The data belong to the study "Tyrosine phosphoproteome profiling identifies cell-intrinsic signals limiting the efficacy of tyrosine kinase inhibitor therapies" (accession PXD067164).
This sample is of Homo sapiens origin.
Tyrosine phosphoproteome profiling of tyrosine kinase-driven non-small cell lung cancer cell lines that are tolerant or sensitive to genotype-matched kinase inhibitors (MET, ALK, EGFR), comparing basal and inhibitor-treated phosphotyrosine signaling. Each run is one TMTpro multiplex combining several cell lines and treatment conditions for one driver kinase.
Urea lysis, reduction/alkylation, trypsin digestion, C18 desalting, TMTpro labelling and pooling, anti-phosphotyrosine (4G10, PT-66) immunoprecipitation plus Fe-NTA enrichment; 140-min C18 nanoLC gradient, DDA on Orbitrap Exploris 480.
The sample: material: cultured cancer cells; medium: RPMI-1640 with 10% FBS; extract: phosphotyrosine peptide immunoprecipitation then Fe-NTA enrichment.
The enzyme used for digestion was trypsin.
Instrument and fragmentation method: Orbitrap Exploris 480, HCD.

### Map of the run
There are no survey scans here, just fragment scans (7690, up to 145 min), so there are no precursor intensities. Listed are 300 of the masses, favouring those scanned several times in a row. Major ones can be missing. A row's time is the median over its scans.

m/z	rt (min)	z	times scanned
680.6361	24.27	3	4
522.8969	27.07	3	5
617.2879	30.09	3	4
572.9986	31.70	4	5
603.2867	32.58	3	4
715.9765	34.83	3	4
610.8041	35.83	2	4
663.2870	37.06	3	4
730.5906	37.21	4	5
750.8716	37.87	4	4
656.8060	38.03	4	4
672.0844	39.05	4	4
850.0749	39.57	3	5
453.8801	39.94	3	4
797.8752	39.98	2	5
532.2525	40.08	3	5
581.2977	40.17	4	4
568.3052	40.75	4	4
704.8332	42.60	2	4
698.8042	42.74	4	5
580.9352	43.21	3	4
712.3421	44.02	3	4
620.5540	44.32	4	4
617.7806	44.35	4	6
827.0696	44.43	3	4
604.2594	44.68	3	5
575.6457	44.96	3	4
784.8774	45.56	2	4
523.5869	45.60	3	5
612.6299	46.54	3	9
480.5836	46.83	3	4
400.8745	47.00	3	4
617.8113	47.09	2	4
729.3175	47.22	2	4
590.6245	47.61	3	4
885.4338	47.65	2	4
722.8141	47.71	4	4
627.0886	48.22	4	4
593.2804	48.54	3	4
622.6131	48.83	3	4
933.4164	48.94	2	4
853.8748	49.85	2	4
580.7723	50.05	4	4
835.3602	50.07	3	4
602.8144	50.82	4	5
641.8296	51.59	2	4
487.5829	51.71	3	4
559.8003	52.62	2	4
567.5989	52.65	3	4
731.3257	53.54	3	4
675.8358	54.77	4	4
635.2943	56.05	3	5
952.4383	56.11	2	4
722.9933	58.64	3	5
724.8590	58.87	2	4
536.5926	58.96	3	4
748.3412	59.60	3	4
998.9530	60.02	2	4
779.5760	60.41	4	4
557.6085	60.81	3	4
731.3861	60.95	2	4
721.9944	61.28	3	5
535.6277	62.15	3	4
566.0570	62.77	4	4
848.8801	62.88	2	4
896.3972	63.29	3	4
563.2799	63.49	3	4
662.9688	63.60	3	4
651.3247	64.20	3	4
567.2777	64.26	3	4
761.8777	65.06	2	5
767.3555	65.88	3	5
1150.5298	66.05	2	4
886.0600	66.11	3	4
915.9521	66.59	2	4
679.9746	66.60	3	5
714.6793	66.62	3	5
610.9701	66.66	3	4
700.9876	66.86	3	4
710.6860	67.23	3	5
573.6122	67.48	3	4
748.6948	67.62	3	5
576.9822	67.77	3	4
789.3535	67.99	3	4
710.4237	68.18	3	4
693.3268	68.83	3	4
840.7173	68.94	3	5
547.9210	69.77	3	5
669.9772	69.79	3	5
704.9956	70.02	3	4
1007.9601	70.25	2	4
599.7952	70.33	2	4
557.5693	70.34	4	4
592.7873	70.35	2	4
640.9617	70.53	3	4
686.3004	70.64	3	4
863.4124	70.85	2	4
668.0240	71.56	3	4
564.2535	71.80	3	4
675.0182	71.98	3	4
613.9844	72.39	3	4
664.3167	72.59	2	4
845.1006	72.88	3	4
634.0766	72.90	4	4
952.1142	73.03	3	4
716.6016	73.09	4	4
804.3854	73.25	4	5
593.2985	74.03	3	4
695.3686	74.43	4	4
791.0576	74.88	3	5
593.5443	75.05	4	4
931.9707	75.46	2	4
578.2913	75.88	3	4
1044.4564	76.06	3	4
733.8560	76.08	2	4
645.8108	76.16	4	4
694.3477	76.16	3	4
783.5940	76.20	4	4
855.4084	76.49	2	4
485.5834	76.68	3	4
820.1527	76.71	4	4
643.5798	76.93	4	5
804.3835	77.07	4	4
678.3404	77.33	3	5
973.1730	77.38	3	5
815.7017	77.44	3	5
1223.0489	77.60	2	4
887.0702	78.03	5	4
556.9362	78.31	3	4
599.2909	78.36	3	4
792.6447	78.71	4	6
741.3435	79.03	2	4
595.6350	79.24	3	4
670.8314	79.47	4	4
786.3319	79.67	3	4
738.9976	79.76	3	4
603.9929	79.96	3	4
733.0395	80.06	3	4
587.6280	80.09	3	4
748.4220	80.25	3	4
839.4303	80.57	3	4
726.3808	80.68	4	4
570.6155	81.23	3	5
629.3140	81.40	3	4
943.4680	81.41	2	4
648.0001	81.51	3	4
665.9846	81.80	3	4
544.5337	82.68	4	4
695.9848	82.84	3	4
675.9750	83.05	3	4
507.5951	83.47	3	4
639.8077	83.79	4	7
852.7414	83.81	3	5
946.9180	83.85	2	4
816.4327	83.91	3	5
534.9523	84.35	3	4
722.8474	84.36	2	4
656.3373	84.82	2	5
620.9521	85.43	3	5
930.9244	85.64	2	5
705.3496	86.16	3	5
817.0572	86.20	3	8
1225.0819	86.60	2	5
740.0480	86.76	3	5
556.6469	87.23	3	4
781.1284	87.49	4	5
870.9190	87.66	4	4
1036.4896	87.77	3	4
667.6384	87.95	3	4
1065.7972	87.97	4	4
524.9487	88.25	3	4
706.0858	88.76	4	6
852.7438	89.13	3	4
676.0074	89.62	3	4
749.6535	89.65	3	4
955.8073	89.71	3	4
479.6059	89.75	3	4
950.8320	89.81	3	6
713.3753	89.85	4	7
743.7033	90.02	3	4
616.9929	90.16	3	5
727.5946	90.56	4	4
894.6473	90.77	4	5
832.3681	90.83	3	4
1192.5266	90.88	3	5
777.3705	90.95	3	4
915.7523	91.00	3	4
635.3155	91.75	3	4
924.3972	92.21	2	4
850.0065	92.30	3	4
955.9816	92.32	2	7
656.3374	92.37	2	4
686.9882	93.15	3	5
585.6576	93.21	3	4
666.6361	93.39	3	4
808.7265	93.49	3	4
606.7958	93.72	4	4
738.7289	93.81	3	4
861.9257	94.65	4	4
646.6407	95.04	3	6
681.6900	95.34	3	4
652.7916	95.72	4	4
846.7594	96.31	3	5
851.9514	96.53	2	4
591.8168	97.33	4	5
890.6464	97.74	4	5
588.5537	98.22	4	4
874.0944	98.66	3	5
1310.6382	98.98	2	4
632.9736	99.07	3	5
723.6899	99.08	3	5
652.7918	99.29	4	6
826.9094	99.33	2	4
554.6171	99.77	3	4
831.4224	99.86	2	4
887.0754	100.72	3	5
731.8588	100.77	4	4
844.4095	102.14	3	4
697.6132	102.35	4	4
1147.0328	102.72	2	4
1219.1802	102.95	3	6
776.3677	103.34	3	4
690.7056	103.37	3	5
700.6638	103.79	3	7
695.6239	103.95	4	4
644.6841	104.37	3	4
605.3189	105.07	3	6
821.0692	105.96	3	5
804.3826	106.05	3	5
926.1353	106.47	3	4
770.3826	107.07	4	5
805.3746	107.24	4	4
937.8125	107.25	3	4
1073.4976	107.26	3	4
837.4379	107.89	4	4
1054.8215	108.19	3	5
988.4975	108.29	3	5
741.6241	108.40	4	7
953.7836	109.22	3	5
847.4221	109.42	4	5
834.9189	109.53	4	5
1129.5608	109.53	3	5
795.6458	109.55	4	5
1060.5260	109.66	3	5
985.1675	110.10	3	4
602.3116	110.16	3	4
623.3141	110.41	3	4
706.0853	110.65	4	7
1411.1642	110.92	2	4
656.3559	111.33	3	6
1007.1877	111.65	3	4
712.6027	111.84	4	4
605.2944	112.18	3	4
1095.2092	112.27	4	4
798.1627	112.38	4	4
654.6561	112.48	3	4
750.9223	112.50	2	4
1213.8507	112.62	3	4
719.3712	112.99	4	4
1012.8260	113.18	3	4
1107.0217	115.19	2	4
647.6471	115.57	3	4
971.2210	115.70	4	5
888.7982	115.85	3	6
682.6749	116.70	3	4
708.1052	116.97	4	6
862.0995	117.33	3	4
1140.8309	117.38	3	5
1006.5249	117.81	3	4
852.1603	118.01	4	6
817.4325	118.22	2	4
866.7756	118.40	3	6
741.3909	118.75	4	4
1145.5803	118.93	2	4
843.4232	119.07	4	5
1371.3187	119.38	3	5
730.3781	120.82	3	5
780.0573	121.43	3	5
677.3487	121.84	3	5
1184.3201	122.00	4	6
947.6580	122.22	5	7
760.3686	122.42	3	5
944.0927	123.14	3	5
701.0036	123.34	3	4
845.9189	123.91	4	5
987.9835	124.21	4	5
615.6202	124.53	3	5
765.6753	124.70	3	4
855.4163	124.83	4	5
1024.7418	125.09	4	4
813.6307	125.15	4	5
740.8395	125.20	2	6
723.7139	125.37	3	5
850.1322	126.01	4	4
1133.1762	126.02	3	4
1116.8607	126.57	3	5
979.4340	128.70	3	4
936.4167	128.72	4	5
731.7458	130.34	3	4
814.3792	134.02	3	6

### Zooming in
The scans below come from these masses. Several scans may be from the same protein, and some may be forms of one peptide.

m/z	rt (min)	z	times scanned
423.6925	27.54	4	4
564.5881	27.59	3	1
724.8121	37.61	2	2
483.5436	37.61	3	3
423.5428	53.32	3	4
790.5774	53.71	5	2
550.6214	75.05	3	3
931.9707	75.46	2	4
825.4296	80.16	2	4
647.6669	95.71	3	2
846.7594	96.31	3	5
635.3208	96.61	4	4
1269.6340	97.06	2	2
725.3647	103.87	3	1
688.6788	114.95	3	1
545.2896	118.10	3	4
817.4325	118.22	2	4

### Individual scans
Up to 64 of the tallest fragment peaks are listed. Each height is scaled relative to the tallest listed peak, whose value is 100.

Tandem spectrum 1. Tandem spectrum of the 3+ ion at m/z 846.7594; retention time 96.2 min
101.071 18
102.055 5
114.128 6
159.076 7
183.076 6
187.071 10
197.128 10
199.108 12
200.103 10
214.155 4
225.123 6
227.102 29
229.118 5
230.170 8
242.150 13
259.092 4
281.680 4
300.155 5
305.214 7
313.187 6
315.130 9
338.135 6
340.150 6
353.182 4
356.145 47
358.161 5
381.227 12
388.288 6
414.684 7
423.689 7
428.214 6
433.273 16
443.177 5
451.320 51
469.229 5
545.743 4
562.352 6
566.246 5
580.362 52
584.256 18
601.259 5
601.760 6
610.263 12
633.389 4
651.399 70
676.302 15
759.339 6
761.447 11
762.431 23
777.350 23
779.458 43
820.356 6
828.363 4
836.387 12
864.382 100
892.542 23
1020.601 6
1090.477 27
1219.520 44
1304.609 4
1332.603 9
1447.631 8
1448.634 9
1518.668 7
Best match: [TMTpro]-QY[Phospho]TSPEEIDAQLQAEK[TMTpro] 99%
Explained peaks: b4 (864.382) | y3 (651.399) | y2 (580.362) | y1 (451.320) | int. PEE (356.145) | b7 (1219.520) | y4 (779.458) | int. PE (227.102) | b6 (1090.477) | b3 (777.350) | y5 (892.542) | y4-17 (762.431) | immonium Q (101.071) | int. PEEID (584.256) | b1 (433.273) | b2 (676.302) | int. QL (242.150) | a4 (836.387) | y4-18(2+) (381.227) | int. PE-28 (199.108) | y4-18 (761.447) | int. AQ (200.103) | int. DA (187.071) | int. DAQ (315.130) | b9 iso1 (1448.634) | b8 (1332.603) | b9 (1447.631) | int. DA-28 (159.076) | tag ion (305.214) | b10 (1518.668) | y6 (1020.601) | int. EID-18 (340.150) | int. AQL (313.187) | int. IDAQ (428.214) | b3-18 (759.339) | y2-18 (562.352) | int. PEE-18 (338.135) | int. EID (358.161) | int. PEEI (469.229) | int. IDA (300.155) | immonium E (102.055) | int. SPEE (443.177) | int. ID (229.118) | a8 (1304.609) | y2-18(2+) (281.680) | y3-18 (633.389) | int. QL-28 (214.155) | int. EE (259.092)

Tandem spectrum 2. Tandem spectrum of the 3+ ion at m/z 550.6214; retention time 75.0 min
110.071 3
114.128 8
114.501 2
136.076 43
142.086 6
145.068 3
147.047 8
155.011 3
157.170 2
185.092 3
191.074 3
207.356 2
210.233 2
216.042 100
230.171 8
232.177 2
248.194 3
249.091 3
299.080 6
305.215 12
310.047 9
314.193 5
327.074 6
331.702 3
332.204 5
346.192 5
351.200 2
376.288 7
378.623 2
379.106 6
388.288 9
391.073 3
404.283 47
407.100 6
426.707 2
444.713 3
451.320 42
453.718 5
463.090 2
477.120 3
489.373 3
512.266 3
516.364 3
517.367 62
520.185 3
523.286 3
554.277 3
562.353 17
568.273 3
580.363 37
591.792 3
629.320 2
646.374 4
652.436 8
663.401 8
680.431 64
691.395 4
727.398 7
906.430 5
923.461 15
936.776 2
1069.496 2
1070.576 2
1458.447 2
Best match: [TMTpro]-VLYY[Phospho]M[Oxidation]EK[TMTpro] 99%
Explained peaks: immonium Y(ph) (216.042) | b3 (680.431) | b2 (517.367) | b1 (404.283) | immonium Y (136.076) | y1 (451.320) | y2 (580.363) | y2-18 (562.353) | b4 (923.461) | tag ion (305.215) | a3 (652.436) | y3-64 (663.401) | a1 (376.288) | y3 (727.398) | int. YY[Phospho] (407.100) | int. YY[Phospho]-28 (379.106) | y4-64 (906.430) | int. Y[Phospho]M[Oxidation] (391.073) | a2 (489.373) | int. LYY[Phospho] (520.185) | y5-64 (1069.496)

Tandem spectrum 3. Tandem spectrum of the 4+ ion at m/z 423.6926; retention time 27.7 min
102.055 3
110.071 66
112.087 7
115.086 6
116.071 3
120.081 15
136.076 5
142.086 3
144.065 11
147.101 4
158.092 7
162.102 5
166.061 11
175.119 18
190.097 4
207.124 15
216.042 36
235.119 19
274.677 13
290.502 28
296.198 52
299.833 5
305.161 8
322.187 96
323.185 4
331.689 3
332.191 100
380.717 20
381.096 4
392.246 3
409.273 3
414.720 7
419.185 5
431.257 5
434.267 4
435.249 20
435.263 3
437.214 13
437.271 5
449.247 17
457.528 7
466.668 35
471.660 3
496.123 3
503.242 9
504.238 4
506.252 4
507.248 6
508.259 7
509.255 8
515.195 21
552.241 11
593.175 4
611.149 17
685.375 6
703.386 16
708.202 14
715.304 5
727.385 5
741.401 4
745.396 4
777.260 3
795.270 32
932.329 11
Best match: [TMTpro]-SRDPHY[Phospho]DDFR 99%
Explained peaks: b3(2+) (332.191) | y2 (322.187) | immonium H (110.071) | immonium Y(ph) (216.042) | y6(2+) (466.668) | y5 (795.270) | y7(2+) (515.195) | b4(2+) (380.717) | int. PH (235.119) | y1 (175.119) | int. HY[Phospho]DD (611.149) | b5(2+) (449.247) | int. PH-28 (207.124) | immonium F (120.081) | int. PHY[Phospho]DD (708.202) | b2(2+) (274.677) | y3 (437.214) | y4 (552.241) | y6 (932.329) | y2-17 (305.161) | b8(3+) (457.528) | y1-17 (158.092) | immonium R-17 (112.087) | b7(3+) (419.185) | immonium Y (136.076) | b5(3+) (299.833) | b3-18(2+) (323.185) | int. DPHY[Phospho] (593.175) | int. HY[Phospho] (381.096) | b1 (392.246) | int. HY[Phospho]D (496.123) | y5-18 (777.260)

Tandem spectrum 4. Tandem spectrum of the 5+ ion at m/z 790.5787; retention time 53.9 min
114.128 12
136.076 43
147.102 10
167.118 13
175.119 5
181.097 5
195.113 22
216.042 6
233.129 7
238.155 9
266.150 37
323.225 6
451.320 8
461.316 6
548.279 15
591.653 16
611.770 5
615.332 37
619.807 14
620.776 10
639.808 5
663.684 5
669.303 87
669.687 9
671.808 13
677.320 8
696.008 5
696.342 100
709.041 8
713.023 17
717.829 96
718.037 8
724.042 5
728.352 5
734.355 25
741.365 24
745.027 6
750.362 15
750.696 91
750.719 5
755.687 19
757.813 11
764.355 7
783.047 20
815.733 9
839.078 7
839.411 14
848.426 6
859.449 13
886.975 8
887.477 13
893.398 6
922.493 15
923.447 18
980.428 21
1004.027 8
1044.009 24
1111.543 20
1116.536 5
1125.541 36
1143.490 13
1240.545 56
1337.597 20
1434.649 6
Best match: [TMTpro]-RPHK[TMTpro]EEEEEAY[Phospho]YPPAPPPYSETDSQASR 55%; [TMTpro]-RPHK[TMTpro]EEEEEAYY[Phospho]PPAPPPYSETDSQASR 45%
Explained peaks (top candidate): b11(3+) (696.342) | y13(2+) (717.829) | b12(3+) (750.696) | y12(2+) (669.303) | y11 (1240.545) | immonium Y (136.076) | b10(3+) (615.332) | int. PPA (266.150) | b12(2+) (1125.541) | b11(2+) (1044.009) | int. PP (195.113) | y9 (980.428) | y12 (1337.597) | b13(3+) (783.047) | b9(3+) (591.653) | y5 (548.279) | b10(2+) (922.493) | b15(3+) iso1 (839.411) | int. PP-28 (167.118) | b9(2+) iso1 (887.477) | y10 (1143.490) | y11(2+) (620.776) | b9(2+) (886.975) | y7 (764.355) | b15(3+) (839.078) | y13 (1434.649) | immonium Y(ph) (216.042) | y8 (893.398) | b1 (461.316) | y1 (175.119) | b12-18(2+) (1116.536) | y11-18(2+) (611.770)

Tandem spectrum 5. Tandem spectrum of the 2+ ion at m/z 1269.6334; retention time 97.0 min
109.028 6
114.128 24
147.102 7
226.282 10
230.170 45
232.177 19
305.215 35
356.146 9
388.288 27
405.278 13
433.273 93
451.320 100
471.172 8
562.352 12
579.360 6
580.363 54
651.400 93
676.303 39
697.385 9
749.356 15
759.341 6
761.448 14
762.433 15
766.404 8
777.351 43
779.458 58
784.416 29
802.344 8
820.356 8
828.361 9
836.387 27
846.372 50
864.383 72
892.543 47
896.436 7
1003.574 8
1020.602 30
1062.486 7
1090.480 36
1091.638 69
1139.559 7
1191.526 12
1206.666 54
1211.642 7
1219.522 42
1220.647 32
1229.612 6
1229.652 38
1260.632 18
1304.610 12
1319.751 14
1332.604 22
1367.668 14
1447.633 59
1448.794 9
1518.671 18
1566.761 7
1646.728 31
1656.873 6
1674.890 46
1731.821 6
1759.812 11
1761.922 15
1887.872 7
The same neutral mass as scan 1, in a different charge state. Recurring here: scan 1's b9, b10, y1, y2, y3, y4, y5 and y6.
Best match: [TMTpro]-QY[Phospho]TSPEEIDAQLQAEK[TMTpro] 99%
Explained peaks: y1 (451.320) | b1 (433.273) | y3 (651.400) | b4 (864.383) | y7 (1091.638) | b9 (1447.633) | y4 (779.458) | y2 (580.363) | y8 (1206.666) | b4-18 (846.372) | y5 (892.543) | y12 (1674.890) | b3 (777.351) | b7 (1219.522) | b2 (676.303) | b6 (1090.480) | tag ion (305.215) | p-98(2+) (1220.647) | b11 (1646.728) | y6 (1020.602) | a4 (836.387) | b8 (1332.604) | p-18(2+) (1260.632) | b10 (1518.671) | a3 (749.356) | y4-17 (762.433) | y13 (1761.922) | y4-18 (761.448) | y9 (1319.751) | a1 (405.278) | a8 (1304.610) | a7 (1191.526) | y2-18 (562.352) | b12 (1759.812) | int. PEE (356.146) | y10 (1448.794) | y6-17 (1003.574) | a6 (1062.486) | b13 (1887.872) | a12 (1731.821) | b3-18 (759.341) | y12-18 (1656.873)

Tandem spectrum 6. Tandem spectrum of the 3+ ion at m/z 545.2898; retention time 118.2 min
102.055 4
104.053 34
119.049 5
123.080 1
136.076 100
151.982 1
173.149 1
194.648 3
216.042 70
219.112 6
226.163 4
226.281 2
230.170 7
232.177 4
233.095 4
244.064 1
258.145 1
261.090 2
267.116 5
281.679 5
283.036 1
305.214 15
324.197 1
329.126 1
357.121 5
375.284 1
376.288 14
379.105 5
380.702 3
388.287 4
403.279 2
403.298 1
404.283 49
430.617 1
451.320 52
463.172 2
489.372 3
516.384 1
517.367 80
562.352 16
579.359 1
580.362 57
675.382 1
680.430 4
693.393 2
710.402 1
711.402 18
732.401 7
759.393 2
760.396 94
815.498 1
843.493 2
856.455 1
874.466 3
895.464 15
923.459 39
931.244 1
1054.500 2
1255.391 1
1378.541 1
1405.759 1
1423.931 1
Against scan 2, the neutral mass is about 15.99 Da lighter. Recurring here: scan 2's b1, b2, b4, y1 and y2. Moved by the same mass: scan 2's y3 to 711.402.
Best match: [TMTpro]-VLY[Phospho]YMEK[TMTpro] 99%
Explained peaks: immonium Y (136.076) | b3 (760.396) | b2 (517.367) | immonium Y(ph) (216.042) | y2 (580.362) | y1 (451.320) | b1 (404.283) | b4 (923.459) | immonium M (104.053) | y3 (711.402) | y2-18 (562.352) | a4 (895.464) | tag ion (305.214) | a1 (376.288) | a3 (732.401) | y2-18(2+) (281.679) | int. LY[Phospho] (357.121) | immonium E (102.055) | y1(2+) (226.163) | int. ME-28 (233.095) | y4 (874.466) | a2 (489.372) | int. ME (261.090) | b5 (1054.500) | y3-18 (693.393) | y4-18 (856.455) | int. LY[Phospho]-28 (329.126)

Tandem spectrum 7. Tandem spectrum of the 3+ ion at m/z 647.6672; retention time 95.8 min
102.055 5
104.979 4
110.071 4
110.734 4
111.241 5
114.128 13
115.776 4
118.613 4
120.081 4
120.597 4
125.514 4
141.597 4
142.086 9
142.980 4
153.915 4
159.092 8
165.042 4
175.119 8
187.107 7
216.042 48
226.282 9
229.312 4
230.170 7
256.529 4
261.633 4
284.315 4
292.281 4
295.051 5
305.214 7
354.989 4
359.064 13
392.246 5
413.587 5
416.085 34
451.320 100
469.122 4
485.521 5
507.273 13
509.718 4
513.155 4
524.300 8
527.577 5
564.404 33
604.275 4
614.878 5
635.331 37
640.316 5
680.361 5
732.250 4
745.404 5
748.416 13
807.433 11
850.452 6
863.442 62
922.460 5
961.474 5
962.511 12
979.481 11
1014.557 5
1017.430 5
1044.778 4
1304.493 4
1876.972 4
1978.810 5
Best match: [TMTpro]-SDQLDVGDY[Phospho]IK[TMTpro] 99%
Explained peaks: y1 (451.320) | b5 (863.442) | immonium Y(ph) (216.042) | b3 (635.331) | int. GDY[Phospho] (416.085) | y2 (564.404) | int. DY[Phospho] (359.064) | b2 (507.273) | b4 (748.416) | b6 (962.511) | y5 (979.481) | y3 (807.433) | tag ion (305.214) | y5-18 (961.474) | b1 (392.246) | y4 (922.460)

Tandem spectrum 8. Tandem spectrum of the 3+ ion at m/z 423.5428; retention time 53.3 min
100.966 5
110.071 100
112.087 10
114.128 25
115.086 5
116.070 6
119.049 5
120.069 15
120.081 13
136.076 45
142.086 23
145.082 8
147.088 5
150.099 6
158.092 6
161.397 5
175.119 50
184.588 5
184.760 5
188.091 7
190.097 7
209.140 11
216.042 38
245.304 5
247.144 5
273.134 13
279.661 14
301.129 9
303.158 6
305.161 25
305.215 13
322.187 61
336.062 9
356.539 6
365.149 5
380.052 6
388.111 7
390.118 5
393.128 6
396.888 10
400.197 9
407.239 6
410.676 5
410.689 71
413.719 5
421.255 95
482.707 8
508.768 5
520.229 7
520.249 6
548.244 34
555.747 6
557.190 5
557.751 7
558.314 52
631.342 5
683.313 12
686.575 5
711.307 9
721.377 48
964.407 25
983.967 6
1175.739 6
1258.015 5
Best match: no confident match

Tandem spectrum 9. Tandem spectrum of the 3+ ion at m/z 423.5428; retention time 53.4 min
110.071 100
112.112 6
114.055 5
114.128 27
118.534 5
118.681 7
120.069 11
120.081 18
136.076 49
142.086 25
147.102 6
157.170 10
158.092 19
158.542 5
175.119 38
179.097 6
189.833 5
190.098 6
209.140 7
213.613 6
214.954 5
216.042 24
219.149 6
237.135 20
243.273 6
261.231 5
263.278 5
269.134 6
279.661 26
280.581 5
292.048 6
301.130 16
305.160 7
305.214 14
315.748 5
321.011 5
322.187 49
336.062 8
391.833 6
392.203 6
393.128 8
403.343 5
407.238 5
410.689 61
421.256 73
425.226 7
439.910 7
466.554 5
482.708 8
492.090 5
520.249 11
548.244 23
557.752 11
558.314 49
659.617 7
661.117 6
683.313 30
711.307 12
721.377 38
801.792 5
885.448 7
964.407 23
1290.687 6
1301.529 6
Best match: unknown

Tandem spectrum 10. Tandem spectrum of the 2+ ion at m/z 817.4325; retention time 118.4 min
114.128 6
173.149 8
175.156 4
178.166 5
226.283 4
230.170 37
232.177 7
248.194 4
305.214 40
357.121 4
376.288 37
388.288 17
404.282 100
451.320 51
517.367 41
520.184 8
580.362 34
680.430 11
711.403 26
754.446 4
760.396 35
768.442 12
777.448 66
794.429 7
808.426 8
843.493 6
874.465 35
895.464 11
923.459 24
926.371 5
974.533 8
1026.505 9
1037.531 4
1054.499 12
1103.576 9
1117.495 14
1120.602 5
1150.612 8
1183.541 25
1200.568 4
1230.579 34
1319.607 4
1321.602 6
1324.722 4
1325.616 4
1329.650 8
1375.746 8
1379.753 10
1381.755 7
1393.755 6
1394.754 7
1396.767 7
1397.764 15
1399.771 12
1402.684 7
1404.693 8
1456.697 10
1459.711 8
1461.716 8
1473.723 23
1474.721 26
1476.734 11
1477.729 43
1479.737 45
Same neutral mass as scan 6, in a different charge state and at about the same time. Shared peaks include that scan's b2, b3, b4, b5, y1, y2, y3 and y4.
Best match: [TMTpro]-VLY[Phospho]YMEK[TMTpro] 99%
Explained peaks: b1 (404.282) | y1 (451.320) | b2 (517.367) | tag ion (305.214) | a1 (376.288) | b3 (760.396) | y4 (874.465) | y6 (1230.579) | y2 (580.362) | y3 (711.403) | b6 (1183.541) | b4 (923.459) | y5 (1117.495) | b5 (1054.499) | p-98(2+) (768.442) | a4 (895.464) | a5 (1026.505) | p-18(2+) (808.426) | int. LY[Phospho]Y (520.184) | int. LY[Phospho] (357.121)

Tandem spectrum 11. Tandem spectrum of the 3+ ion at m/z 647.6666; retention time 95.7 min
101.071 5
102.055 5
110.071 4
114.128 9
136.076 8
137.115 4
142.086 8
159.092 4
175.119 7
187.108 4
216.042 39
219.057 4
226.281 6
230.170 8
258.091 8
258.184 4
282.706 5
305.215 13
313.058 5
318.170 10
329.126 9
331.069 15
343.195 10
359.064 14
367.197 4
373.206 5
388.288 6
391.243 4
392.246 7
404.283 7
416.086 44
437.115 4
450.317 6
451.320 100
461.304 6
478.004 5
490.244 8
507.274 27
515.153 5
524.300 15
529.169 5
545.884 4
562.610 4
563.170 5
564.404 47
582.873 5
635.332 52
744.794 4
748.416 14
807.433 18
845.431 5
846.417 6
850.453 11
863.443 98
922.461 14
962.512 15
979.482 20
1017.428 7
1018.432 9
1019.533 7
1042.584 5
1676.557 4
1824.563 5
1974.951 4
The same precursor as scan 7 and at about the same time. Recurring here: scan 7's b4, b5, b6, y1, y2, y3, y4 and y5.
Best match: [TMTpro]-SDQLDVGDY[Phospho]IK[TMTpro] 99%
Explained peaks: y1 (451.320) | b5 (863.443) | b3 (635.332) | y2 (564.404) | int. GDY[Phospho] (416.086) | immonium Y(ph) (216.042) | b2 (507.274) | y5 (979.482) | y3 (807.433) | int. DY[Phospho]-28 (331.069) | b6 (962.512) | b4 (748.416) | int. DY[Phospho] (359.064) | y4 (922.461) | tag ion (305.215) | y5(2+) (490.244) | immonium Y (136.076) | b1 (392.246) | b7 (1019.533) | b5-17 (846.417) | int. GDY[Phospho]I (529.169) | int. VGDY[Phospho] (515.153) | b5-18 (845.431) | y2(2+) (282.706) | immonium Q (101.071)

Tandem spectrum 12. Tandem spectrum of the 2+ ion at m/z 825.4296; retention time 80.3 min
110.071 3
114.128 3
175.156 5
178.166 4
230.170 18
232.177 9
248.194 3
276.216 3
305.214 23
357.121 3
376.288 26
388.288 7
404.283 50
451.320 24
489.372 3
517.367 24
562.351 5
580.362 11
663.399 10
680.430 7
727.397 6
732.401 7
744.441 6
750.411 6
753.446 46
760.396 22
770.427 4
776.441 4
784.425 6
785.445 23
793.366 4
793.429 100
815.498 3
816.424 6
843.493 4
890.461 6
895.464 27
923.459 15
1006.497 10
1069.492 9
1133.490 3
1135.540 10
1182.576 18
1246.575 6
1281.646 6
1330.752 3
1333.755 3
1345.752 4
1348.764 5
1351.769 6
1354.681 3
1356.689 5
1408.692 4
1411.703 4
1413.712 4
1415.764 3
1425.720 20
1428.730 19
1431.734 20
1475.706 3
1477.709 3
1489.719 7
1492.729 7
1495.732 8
Same neutral mass as scan 2, at another charge, but 5 min later. A modification may sit on another residue here, which would move the fragments between the two sites. Recurring here: scan 2's b1, b2, b4, y1, y2 and y3.
Best match: [TMTpro]-VLY[Phospho]YM[Oxidation]EK[TMTpro] 95%
Explained peaks: p-64(2+) (793.429) | b1 (404.283) | a4 (895.464) | a1 (376.288) | y1 (451.320) | b2 (517.367) | tag ion (305.214) | b3 (760.396) | y6-64 (1182.576) | b4 (923.459) | y2 (580.362) | b5-64 (1006.497) | y3-64 (663.399) | b6-64 (1135.540) | y5-64 (1069.492) | a3 (732.401) | y6 (1246.575) | y4 (890.461) | p-18(2+) (816.424) | y3 (727.397) | y2-18 (562.351) | p-98(2+) (776.441) | a2 (489.372) | y5 (1133.490)

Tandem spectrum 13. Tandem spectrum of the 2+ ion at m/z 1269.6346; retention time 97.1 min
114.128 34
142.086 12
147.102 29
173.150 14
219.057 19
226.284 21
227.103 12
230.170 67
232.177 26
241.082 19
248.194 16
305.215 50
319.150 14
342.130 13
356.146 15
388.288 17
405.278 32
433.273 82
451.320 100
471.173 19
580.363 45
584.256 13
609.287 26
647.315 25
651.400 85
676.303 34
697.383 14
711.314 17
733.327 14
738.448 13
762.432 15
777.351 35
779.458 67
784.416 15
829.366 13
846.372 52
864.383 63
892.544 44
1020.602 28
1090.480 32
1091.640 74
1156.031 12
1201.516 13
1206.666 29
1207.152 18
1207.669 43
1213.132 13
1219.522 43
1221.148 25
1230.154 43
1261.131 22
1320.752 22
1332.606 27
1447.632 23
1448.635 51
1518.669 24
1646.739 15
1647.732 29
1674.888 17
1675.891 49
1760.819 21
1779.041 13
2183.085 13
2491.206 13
Same neutral mass as scan 1, at another charge. Shared peaks include scan 1's b9, b10, y1, y2, y3, y4, y5 and y6.
Best match: [TMTpro]-QY[Phospho]TSPEEIDAQLQAEK[TMTpro] 99%
Explained peaks: y1 (451.320) | y3 (651.400) | b1 (433.273) | y7 (1091.640) | y4 (779.458) | b4 (864.383) | b4-18 (846.372) | tag ion (305.215) | y2 (580.363) | y5 (892.544) | y8 iso1 (1207.669) | b7 (1219.522) | b3 (777.351) | b2 (676.303) | a1 (405.278) | b6 (1090.480) | y8 (1206.666) | b11 iso1 (1647.732) | y6 (1020.602) | b8 (1332.606) | b10 (1518.669) | b9 (1447.632) | p-17(2+) (1261.131) | y12 (1674.888) | int. PEE (356.146) | b11 (1646.739) | y4-17 (762.432) | int. PEEID (584.256) | b7-18 (1201.516) | int. PE (227.103)

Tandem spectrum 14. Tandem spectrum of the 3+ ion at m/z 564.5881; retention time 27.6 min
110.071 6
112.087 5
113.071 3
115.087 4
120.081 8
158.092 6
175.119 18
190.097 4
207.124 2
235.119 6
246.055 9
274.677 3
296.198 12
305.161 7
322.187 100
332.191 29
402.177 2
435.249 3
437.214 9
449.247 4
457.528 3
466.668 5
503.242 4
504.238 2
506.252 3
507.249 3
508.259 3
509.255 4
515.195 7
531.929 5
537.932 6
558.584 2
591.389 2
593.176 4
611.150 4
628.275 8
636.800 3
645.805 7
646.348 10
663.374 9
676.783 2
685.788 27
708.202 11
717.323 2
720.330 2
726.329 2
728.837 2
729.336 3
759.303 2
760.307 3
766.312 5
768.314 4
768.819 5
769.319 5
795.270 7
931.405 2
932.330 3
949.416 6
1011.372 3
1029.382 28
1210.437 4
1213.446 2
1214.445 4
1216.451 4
Same neutral mass as scan 3, in a different charge state and at about the same time. Recurring here: that scan's b5(2+), y1, y2, y3, y5, y6, y6(2+) and y7(2+).
Best match: [TMTpro]-SRDPHY[Phospho]DDFR 99%
Explained peaks: y2 (322.187) | b3(2+) (332.191) | y7 (1029.382) | b8(2+) (685.788) | y1 (175.119) | int. PHY[Phospho]DD (708.202) | b3-17 (646.348) | y3 (437.214) | b3 (663.374) | immonium F (120.081) | b7(2+) (628.275) | y2-17 (305.161) | y7(2+) (515.195) | y5 (795.270) | int. PH (235.119) | immonium H (110.071) | y1-17 (158.092) | p-98(3+) (531.929) | immonium R-17 (112.087) | y6(2+) (466.668) | b5(2+) (449.247) | int. HY[Phospho]DD (611.150) | int. DPHY[Phospho] (593.176) | y7-18 (1011.372) | y6 (932.330) | b2(2+) (274.677) | b8-18(2+) (676.783) | int. PH-28 (207.124) | p-18(3+) (558.584)

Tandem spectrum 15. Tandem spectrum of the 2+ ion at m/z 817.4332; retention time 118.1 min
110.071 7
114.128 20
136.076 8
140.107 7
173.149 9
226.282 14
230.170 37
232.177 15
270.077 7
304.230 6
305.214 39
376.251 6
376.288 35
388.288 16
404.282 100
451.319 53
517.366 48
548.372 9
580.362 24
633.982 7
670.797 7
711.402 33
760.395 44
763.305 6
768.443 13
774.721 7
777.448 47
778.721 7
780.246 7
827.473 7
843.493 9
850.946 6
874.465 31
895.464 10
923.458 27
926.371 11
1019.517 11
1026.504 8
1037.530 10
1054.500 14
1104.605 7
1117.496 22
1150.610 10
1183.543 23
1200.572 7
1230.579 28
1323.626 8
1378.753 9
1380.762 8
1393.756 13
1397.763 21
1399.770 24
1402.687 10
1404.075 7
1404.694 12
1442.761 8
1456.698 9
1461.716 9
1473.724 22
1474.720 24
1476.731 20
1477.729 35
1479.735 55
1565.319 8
Same precursor as scan 10 and at about the same time. Recurring here: that scan's b5, b6, y1, y2, y3, y4, y5 and y6.
Best match: [TMTpro]-VLY[Phospho]YMEK[TMTpro] 99%
Explained peaks: b1 (404.282) | y1 (451.319) | b2 (517.366) | b3 (760.395) | tag ion (305.214) | a1 (376.288) | y3 (711.402) | y4 (874.465) | y6 (1230.579) | b4 (923.458) | y2 (580.362) | b6 (1183.543) | y5 (1117.496) | b5 (1054.500) | p-98(2+) (768.443) | a4 (895.464) | a5 (1026.504) | immonium Y (136.076)

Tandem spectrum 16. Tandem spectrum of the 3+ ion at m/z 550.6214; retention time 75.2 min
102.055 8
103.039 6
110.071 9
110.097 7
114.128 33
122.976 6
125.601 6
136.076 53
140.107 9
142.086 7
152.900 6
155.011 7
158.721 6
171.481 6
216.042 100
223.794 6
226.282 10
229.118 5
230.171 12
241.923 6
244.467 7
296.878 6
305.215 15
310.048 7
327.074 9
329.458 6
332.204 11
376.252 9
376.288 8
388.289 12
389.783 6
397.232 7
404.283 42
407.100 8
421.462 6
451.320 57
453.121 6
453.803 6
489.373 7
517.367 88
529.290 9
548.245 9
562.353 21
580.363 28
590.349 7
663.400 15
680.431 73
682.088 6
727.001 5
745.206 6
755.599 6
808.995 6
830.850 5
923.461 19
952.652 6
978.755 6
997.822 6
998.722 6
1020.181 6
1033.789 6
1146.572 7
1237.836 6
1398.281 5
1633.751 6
Same precursor as scan 2 and at about the same time. The peaks in common include scan 2's b1, b2, b3, b4, y1 and y2.
Best match: [TMTpro]-VLYY[Phospho]M[Oxidation]EK[TMTpro] 99%
Explained peaks: immonium Y(ph) (216.042) | b2 (517.367) | b3 (680.431) | y1 (451.320) | immonium Y (136.076) | b1 (404.283) | y2 (580.363) | y2-18 (562.353) | b4 (923.461) | tag ion (305.215) | y3-64 (663.400) | p-64(3+) (529.290) | int. YY[Phospho] (407.100) | immonium E (102.055) | a1 (376.288) | a2 (489.373)

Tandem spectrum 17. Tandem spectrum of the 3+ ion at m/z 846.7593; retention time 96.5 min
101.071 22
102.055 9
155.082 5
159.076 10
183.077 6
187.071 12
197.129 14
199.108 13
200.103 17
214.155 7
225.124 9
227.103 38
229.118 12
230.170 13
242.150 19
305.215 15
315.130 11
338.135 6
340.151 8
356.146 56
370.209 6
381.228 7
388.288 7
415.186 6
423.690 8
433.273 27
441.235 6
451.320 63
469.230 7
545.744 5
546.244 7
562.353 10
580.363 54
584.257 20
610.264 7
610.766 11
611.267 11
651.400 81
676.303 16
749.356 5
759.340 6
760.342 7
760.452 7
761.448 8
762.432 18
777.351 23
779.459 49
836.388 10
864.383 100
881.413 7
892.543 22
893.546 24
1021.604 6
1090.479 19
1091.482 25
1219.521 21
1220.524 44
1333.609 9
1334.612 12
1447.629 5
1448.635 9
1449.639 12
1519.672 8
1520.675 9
Same precursor as scan 1 and at about the same time. Recurring here: scan 1's b6, b7, b9, y1, y2, y3, y4 and y5.
Best match: [TMTpro]-QY[Phospho]TSPEEIDAQLQAEK[TMTpro] 99%
Explained peaks: b4 (864.383) | y3 (651.400) | y1 (451.320) | int. PEE (356.146) | y2 (580.363) | y4 (779.459) | int. PE (227.103) | b1 (433.273) | b6 iso1 (1091.482) | y5 iso1 (893.546) | b3 (777.351) | y5 (892.543) | immonium Q (101.071) | b7 (1219.521) | int. PEEID (584.257) | b6 (1090.479) | int. QL (242.150) | y4-17 (762.432) | int. AQ (200.103) | b2 (676.303) | tag ion (305.215) | int. PE-28 (199.108) | int. ID (229.118) | int. DA (187.071) | int. DAQ (315.130) | y2-18 (562.353) | a4 (836.388) | int. DA-28 (159.076) | immonium E (102.055) | y4-18 (761.448) | y4-18(2+) (381.228) | int. PEEI (469.230) | int. QL-28 (214.155) | int. PEE-18 (338.135) | b3-18 (759.340) | int. QLQ (370.209) | int. TSPE (415.186) | a3 (749.356) | b9 (1447.629)

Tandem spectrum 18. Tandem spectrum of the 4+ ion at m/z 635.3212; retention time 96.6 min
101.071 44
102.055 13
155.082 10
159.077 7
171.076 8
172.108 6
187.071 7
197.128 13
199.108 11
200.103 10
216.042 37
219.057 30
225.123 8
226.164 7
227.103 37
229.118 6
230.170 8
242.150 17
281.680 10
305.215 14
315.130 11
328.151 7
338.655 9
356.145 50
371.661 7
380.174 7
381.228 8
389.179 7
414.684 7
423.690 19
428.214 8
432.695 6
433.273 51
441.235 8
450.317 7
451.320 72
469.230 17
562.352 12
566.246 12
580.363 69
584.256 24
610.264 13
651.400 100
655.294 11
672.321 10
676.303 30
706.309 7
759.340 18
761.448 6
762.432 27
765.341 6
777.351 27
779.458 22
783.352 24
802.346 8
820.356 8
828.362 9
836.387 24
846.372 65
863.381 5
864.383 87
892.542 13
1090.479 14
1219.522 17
The same neutral mass as scan 17, in a different charge state and at about the same time. The peaks in common include that scan's b4, b6, b7, y1, y2, y3, y4 and y5.
Best match: [TMTpro]-QY[Phospho]TSPEEIDAQLQAEK[TMTpro] 99%
Explained peaks: y3 (651.400) | b4 (864.383) | y1 (451.320) | y2 (580.363) | b4-18 (846.372) | b1 (433.273) | int. PEE (356.145) | immonium Q (101.071) | int. PE (227.103) | immonium Y(ph) (216.042) | b2 (676.303) | y4-17 (762.432) | b3 (777.351) | int. PEEID (584.256) | a4 (836.387) | y4 (779.458) | b3-18 (759.340) | int. QL (242.150) | b7 (1219.522) | int. PEEI (469.230) | tag ion (305.215) | b6 (1090.479) | y5 (892.542) | immonium E (102.055) | y2-18 (562.352) | int. PE-28 (199.108) | int. DAQ (315.130) | int. PEEIDA (655.294) | int. AQ (200.103) | y2-18(2+) (281.680) | int. IDAQ (428.214) | y4-18(2+) (381.228) | y13(4+) (441.235) | int. DA (187.071) | y1(2+) (226.164) | int. DA-28 (159.077) | int. ID (229.118) | y4-18 (761.448) | int. AQ-28 (172.108)

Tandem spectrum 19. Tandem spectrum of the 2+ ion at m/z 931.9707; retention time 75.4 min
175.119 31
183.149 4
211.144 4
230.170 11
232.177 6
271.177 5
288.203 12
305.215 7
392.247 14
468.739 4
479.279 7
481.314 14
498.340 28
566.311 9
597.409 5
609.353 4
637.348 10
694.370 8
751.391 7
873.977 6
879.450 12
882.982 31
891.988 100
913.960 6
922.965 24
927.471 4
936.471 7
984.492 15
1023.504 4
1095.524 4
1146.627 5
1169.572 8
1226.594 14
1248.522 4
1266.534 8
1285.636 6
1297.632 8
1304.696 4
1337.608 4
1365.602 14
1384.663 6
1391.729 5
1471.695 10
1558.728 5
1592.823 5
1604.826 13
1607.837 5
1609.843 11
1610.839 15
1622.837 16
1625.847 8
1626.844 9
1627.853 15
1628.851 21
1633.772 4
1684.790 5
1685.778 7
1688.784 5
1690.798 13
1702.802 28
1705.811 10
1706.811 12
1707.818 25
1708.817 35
Best match: [TMTpro]-SSSAGGQGSY[Phospho]VPLLR 99%
Explained peaks: y1 (175.119) | p-98(2+) (882.982) | y4 (498.340) | p-18(2+) (922.965) | y8 (984.492) | y11 (1226.594) | b11 (1365.602) | b1 (392.247) | y4-17 (481.314) | b7 (879.450) | y2 (288.203) | y14 (1471.695) | b4 (637.348) | b3 (566.311) | b10 (1266.534) | b5 (694.370) | y12 (1297.632) | y10 (1169.572) | b6 (751.391) | tag ion (305.215) | b2 (479.279) | b8 (936.471) | y13 (1384.663) | y5 (597.409) | y2-17 (271.177) | b9 (1023.504) | a11 (1337.608) | y7 (927.471) | int. PL (211.144) | y9-17 (1095.524) | b10-18 (1248.522) | int. PL-28 (183.149) | a4 (609.353)

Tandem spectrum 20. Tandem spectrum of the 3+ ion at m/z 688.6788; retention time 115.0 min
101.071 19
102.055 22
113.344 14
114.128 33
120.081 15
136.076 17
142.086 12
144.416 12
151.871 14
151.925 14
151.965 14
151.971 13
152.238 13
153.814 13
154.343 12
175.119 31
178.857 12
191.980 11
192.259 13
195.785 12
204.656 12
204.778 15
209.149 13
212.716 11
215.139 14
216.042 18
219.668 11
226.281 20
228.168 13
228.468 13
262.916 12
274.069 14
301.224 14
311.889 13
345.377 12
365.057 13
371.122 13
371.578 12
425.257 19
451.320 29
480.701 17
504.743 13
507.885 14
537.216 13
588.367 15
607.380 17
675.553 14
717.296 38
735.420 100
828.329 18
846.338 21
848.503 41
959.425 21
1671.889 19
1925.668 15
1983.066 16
Best match: [TMTpro]-SLTELQELEAVY[Phospho]ER 90%
Explained peaks: b4 (735.420) | b5 (848.503) | y5 (717.296) | y1 (175.119) | immonium E (102.055) | y7 (959.425) | y6 (846.338) | immonium Q (101.071) | y6-18 (828.329) | immonium Y(ph) (216.042) | immonium Y (136.076) | b3-18 (588.367)

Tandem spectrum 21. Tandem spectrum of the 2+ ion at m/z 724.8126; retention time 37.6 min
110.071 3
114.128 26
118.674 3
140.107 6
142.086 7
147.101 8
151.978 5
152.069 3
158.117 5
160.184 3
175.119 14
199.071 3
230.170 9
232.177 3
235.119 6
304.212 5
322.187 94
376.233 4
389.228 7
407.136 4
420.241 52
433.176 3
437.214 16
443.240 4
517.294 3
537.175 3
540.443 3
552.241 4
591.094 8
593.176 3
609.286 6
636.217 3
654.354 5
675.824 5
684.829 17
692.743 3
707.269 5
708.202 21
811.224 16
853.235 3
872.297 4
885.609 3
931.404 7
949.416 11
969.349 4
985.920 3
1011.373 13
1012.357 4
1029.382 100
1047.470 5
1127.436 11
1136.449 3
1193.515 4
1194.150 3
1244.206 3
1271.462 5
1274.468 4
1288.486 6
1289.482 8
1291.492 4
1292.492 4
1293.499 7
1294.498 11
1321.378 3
Relative to scan 3, this peptide measures about 243.13 Da lighter. Recurring here: scan 3's y1, y2, y3 and y4.
Best match: [TMTpro]-DPHY[Phospho]DDFR 99%
Explained peaks: y7 (1029.382) | y2 (322.187) | b1 (420.241) | int. PHY[Phospho]DD (708.202) | y3 (437.214) | y1 (175.119) | y7-18 (1011.373) | b6 (1127.436) | int. PH (235.119) | p-98(2+) (675.824) | b3 (654.354) | y7-17 (1012.357) | y4 (552.241) | int. PHY[Phospho]D (593.176) | immonium H (110.071) | b2 (517.294)

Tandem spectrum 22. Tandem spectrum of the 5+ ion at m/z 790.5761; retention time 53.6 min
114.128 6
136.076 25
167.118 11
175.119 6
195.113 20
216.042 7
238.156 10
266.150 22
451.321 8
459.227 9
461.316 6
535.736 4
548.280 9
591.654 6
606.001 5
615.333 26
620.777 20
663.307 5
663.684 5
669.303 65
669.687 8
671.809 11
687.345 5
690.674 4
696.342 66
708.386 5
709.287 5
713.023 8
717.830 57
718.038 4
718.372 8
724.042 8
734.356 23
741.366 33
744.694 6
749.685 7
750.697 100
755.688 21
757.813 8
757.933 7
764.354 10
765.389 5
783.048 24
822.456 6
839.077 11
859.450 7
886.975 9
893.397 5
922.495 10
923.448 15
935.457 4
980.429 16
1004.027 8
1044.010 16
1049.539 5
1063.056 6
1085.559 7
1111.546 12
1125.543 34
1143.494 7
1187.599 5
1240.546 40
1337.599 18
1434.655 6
Best match: [TMTpro]-RPHK[TMTpro]EEEEEAY[Phospho]YPPAPPPYSETDSQASR 65%; [TMTpro]-RPHK[TMTpro]EEEEEAYY[Phospho]PPAPPPYSETDSQASR 35%
Explained peaks (top candidate): b12(3+) (750.697) | b11(3+) (696.342) | y12(2+) (669.303) | y13(2+) (717.830) | y11 (1240.546) | b12(2+) (1125.543) | b10(3+) (615.333) | immonium Y (136.076) | b13(3+) (783.048) | int. PPA (266.150) | int. PP (195.113) | y11(2+) (620.777) | y12 (1337.599) | y9 (980.429) | b11(2+) (1044.010) | int. PP-28 (167.118) | b15(3+) (839.077) | y7 (764.354) | b10(2+) (922.495) | y5 (548.280) | b9(2+) (886.975) | b7(2+) (757.933) | immonium Y(ph) (216.042) | y10 (1143.494) | b9(3+) (591.654) | b8(2+) (822.456) | y1 (175.119) | b1 (461.316) | y13 (1434.655) | y6 (663.307) | y8 (893.397)

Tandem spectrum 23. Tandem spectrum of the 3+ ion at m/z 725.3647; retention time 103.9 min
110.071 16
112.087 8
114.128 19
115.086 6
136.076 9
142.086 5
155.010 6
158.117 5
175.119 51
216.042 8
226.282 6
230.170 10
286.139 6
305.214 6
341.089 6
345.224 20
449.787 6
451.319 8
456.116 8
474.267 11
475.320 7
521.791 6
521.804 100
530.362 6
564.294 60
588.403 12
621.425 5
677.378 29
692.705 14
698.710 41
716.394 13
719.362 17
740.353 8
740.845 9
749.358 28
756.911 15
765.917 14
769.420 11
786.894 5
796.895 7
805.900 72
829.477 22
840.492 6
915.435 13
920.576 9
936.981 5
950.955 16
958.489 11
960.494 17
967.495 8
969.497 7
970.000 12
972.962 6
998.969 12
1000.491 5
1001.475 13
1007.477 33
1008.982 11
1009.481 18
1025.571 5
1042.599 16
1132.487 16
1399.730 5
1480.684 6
Best match: [TMTpro]-SGDLPY[Phospho]DGRLLEEAVR 99%
Explained peaks: y9(2+) (521.804) | y13(2+) (805.900) | b3 (564.294) | y1 (175.119) | b4 (677.378) | y12(2+) (749.358) | y7 (829.477) | y3 (345.224) | p-18(3+) (719.362) | b14(2+) (950.955) | y9 (1042.599) | b7 (1132.487) | p-98(3+) (692.705) | b13(2+) (915.435) | y6 (716.394) | y4 (474.267) | y12-17(2+) (740.845) | immonium Y (136.076) | immonium R-17 (112.087) | int. PY[Phospho]D (456.116) | immonium Y(ph) (216.042) | y12-18(2+) (740.353) | y13-18(2+) (796.895) | int. PY[Phospho] (341.089) | tag ion (305.214) | y12-17 (1480.684) | int. GDL (286.139) | b15(2+) (1000.491) | y9-17 (1025.571)

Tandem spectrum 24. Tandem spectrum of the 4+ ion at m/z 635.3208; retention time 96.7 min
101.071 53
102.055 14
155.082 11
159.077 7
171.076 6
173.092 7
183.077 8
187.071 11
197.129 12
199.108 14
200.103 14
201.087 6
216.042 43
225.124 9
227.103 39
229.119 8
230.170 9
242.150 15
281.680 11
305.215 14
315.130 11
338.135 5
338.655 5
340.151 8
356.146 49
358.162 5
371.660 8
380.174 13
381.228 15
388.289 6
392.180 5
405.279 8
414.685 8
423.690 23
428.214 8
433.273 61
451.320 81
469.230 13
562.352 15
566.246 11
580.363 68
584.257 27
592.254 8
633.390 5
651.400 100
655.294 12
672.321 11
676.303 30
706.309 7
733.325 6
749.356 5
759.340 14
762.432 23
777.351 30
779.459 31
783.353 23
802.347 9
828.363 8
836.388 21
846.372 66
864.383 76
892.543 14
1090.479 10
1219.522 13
The same neutral mass as scan 13, in a different charge state and at about the same time. Shared peaks include that scan's b4, b6, b7, y1, y2, y3, y4 and y5.
Best match: [TMTpro]-QY[Phospho]TSPEEIDAQLQAEK[TMTpro] 99%
Explained peaks: y3 (651.400) | y1 (451.320) | b4 (864.383) | y2 (580.363) | b4-18 (846.372) | b1 (433.273) | immonium Q (101.071) | int. PEE (356.146) | immonium Y(ph) (216.042) | int. PE (227.103) | y4 (779.459) | b2 (676.303) | b3 (777.351) | int. PEEID (584.257) | y4-17 (762.432) | a4 (836.388) | y2-18 (562.352) | int. QL (242.150) | y4-18(2+) (381.228) | b3-18 (759.340) | immonium E (102.055) | int. PE-28 (199.108) | y5 (892.543) | int. AQ (200.103) | tag ion (305.215) | b7 (1219.522) | int. PEEI (469.230) | int. PEEIDA (655.294) | int. DA (187.071) | y2-18(2+) (281.680) | int. DAQ (315.130) | b6 (1090.479) | int. IDAQ (428.214) | int. AE-18 (183.077) | int. EID-18 (340.151) | a1 (405.279) | int. ID (229.119) | int. DA-28 (159.077) | int. AE-28 (173.092) | int. AE (201.087) | int. EID (358.162) | y3-18 (633.390) | a3 (749.356) | int. PEE-18 (338.135)

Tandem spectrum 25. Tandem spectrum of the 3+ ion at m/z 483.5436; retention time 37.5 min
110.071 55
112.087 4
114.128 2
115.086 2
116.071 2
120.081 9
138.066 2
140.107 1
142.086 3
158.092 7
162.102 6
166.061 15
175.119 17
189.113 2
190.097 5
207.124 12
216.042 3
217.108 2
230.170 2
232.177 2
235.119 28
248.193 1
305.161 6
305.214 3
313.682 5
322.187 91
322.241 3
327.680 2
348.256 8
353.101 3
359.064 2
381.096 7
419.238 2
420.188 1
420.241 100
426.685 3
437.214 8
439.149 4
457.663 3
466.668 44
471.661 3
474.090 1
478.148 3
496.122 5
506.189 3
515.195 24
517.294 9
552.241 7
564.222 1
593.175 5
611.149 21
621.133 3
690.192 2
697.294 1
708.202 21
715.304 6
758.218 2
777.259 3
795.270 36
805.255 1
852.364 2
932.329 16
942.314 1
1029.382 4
Same neutral mass as scan 21, at another charge and at about the same time. Shared peaks include scan 21's b1, b2, y1, y2, y3, y4 and y7.
Best match: [TMTpro]-DPHY[Phospho]DDFR 99%
Explained peaks: b1 (420.241) | y2 (322.187) | immonium H (110.071) | y6(2+) (466.668) | y5 (795.270) | int. PH (235.119) | y7(2+) (515.195) | int. HY[Phospho]DD (611.149) | int. PHY[Phospho]DD (708.202) | y1 (175.119) | y6 (932.329) | int. PH-28 (207.124) | immonium F (120.081) | b2 (517.294) | y3 (437.214) | int. HY[Phospho] (381.096) | y1-17 (158.092) | y4 (552.241) | y2-17 (305.161) | int. PHY[Phospho]D (593.175) | int. HY[Phospho]D (496.122) | y7 (1029.382) | immonium R-17 (112.087) | y6-18(2+) (457.663) | tag ion (305.214) | int. HY[Phospho]-28 (353.101) | immonium Y(ph) (216.042) | y5-18 (777.259) | int. PHY[Phospho] (478.148) | y7-18(2+) (506.189) | int. Y[Phospho]D (359.064) | b3(2+) (327.680) | b6(2+) (564.222) | y3-17 (420.188) | int. Y[Phospho]DD (474.090)

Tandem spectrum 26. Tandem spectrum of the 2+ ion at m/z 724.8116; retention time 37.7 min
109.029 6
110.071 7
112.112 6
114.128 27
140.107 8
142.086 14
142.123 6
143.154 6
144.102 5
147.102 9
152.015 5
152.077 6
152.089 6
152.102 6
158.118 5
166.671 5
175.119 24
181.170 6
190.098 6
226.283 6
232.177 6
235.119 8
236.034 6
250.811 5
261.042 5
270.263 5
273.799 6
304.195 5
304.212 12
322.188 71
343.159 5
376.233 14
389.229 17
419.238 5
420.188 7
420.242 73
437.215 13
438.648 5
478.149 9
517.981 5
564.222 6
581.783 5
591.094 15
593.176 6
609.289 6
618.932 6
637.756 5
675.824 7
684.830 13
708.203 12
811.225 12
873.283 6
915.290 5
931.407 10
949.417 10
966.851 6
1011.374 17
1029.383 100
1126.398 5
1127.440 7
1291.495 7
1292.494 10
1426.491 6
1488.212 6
Same neutral mass as scan 25, in a different charge state and at about the same time. The peaks in common include that scan's b1, b6(2+), y1, y2, y3 and y7.
Best match: [TMTpro]-DPHY[Phospho]DDFR 90%
Explained peaks: y7 (1029.383) | b1 (420.242) | y2 (322.188) | y1 (175.119) | y7-18 (1011.374) | y3 (437.215) | int. PHY[Phospho]DD (708.203) | int. PHY[Phospho] (478.149) | int. PH (235.119) | immonium H (110.071) | b6 (1127.440) | p-98(2+) (675.824) | y3-17 (420.188) | b6(2+) (564.222) | int. PHY[Phospho]D (593.176) | b7(2+) (637.756)

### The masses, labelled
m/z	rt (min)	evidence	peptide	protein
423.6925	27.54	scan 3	[TMTpro]-SRDPHY[Phospho]DDFR	LSR
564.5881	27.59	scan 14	[TMTpro]-SRDPHY[Phospho]DDFR	LSR
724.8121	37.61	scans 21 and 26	[TMTpro]-DPHY[Phospho]DDFR	LSR
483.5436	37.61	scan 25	[TMTpro]-DPHY[Phospho]DDFR	LSR
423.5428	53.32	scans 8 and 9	unassigned	-
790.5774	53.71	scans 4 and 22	[TMTpro]-RPHK[TMTpro]EEEEEAY[Phospho]YPPAPPPYSETDSQASR (site uncertain)	LSR
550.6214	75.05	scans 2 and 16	[TMTpro]-VLYY[Phospho]M[Oxidation]EK[TMTpro]	LSR
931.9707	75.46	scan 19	[TMTpro]-SSSAGGQGSY[Phospho]VPLLR	LSR
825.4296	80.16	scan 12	[TMTpro]-VLY[Phospho]YM[Oxidation]EK[TMTpro]	LSR
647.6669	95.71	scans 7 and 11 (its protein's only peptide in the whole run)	[TMTpro]-SDQLDVGDY[Phospho]IK[TMTpro]	GRIP1 (rests on one peptide)
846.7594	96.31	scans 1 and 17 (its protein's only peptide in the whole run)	[TMTpro]-QY[Phospho]TSPEEIDAQLQAEK[TMTpro]	PDAP1 (rests on one peptide)
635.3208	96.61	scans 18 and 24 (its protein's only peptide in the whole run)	[TMTpro]-QY[Phospho]TSPEEIDAQLQAEK[TMTpro]	PDAP1 (rests on one peptide)
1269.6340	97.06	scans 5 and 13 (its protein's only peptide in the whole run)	[TMTpro]-QY[Phospho]TSPEEIDAQLQAEK[TMTpro]	PDAP1 (rests on one peptide)
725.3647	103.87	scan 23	[TMTpro]-SGDLPY[Phospho]DGRLLEEAVR	LSR
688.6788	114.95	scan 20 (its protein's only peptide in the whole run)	[TMTpro]-SLTELQELEAVY[Phospho]ER	COG4 (rests on one peptide)
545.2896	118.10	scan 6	[TMTpro]-VLY[Phospho]YMEK[TMTpro]	LSR
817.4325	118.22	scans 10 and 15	[TMTpro]-VLY[Phospho]YMEK[TMTpro]	LSR

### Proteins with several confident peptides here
- Scans 2, 3, 4, 6, 10, 12, 14, 15, 16, 19, 21, 22, 23, 25 and 26: 6 peptides of Lipolysis-stimulated lipoprotein receptor (LSR, Q86X29). These scans cover residues 363-377, 404-410, 546-555, 581-596 and 605-632 of its 649 residues.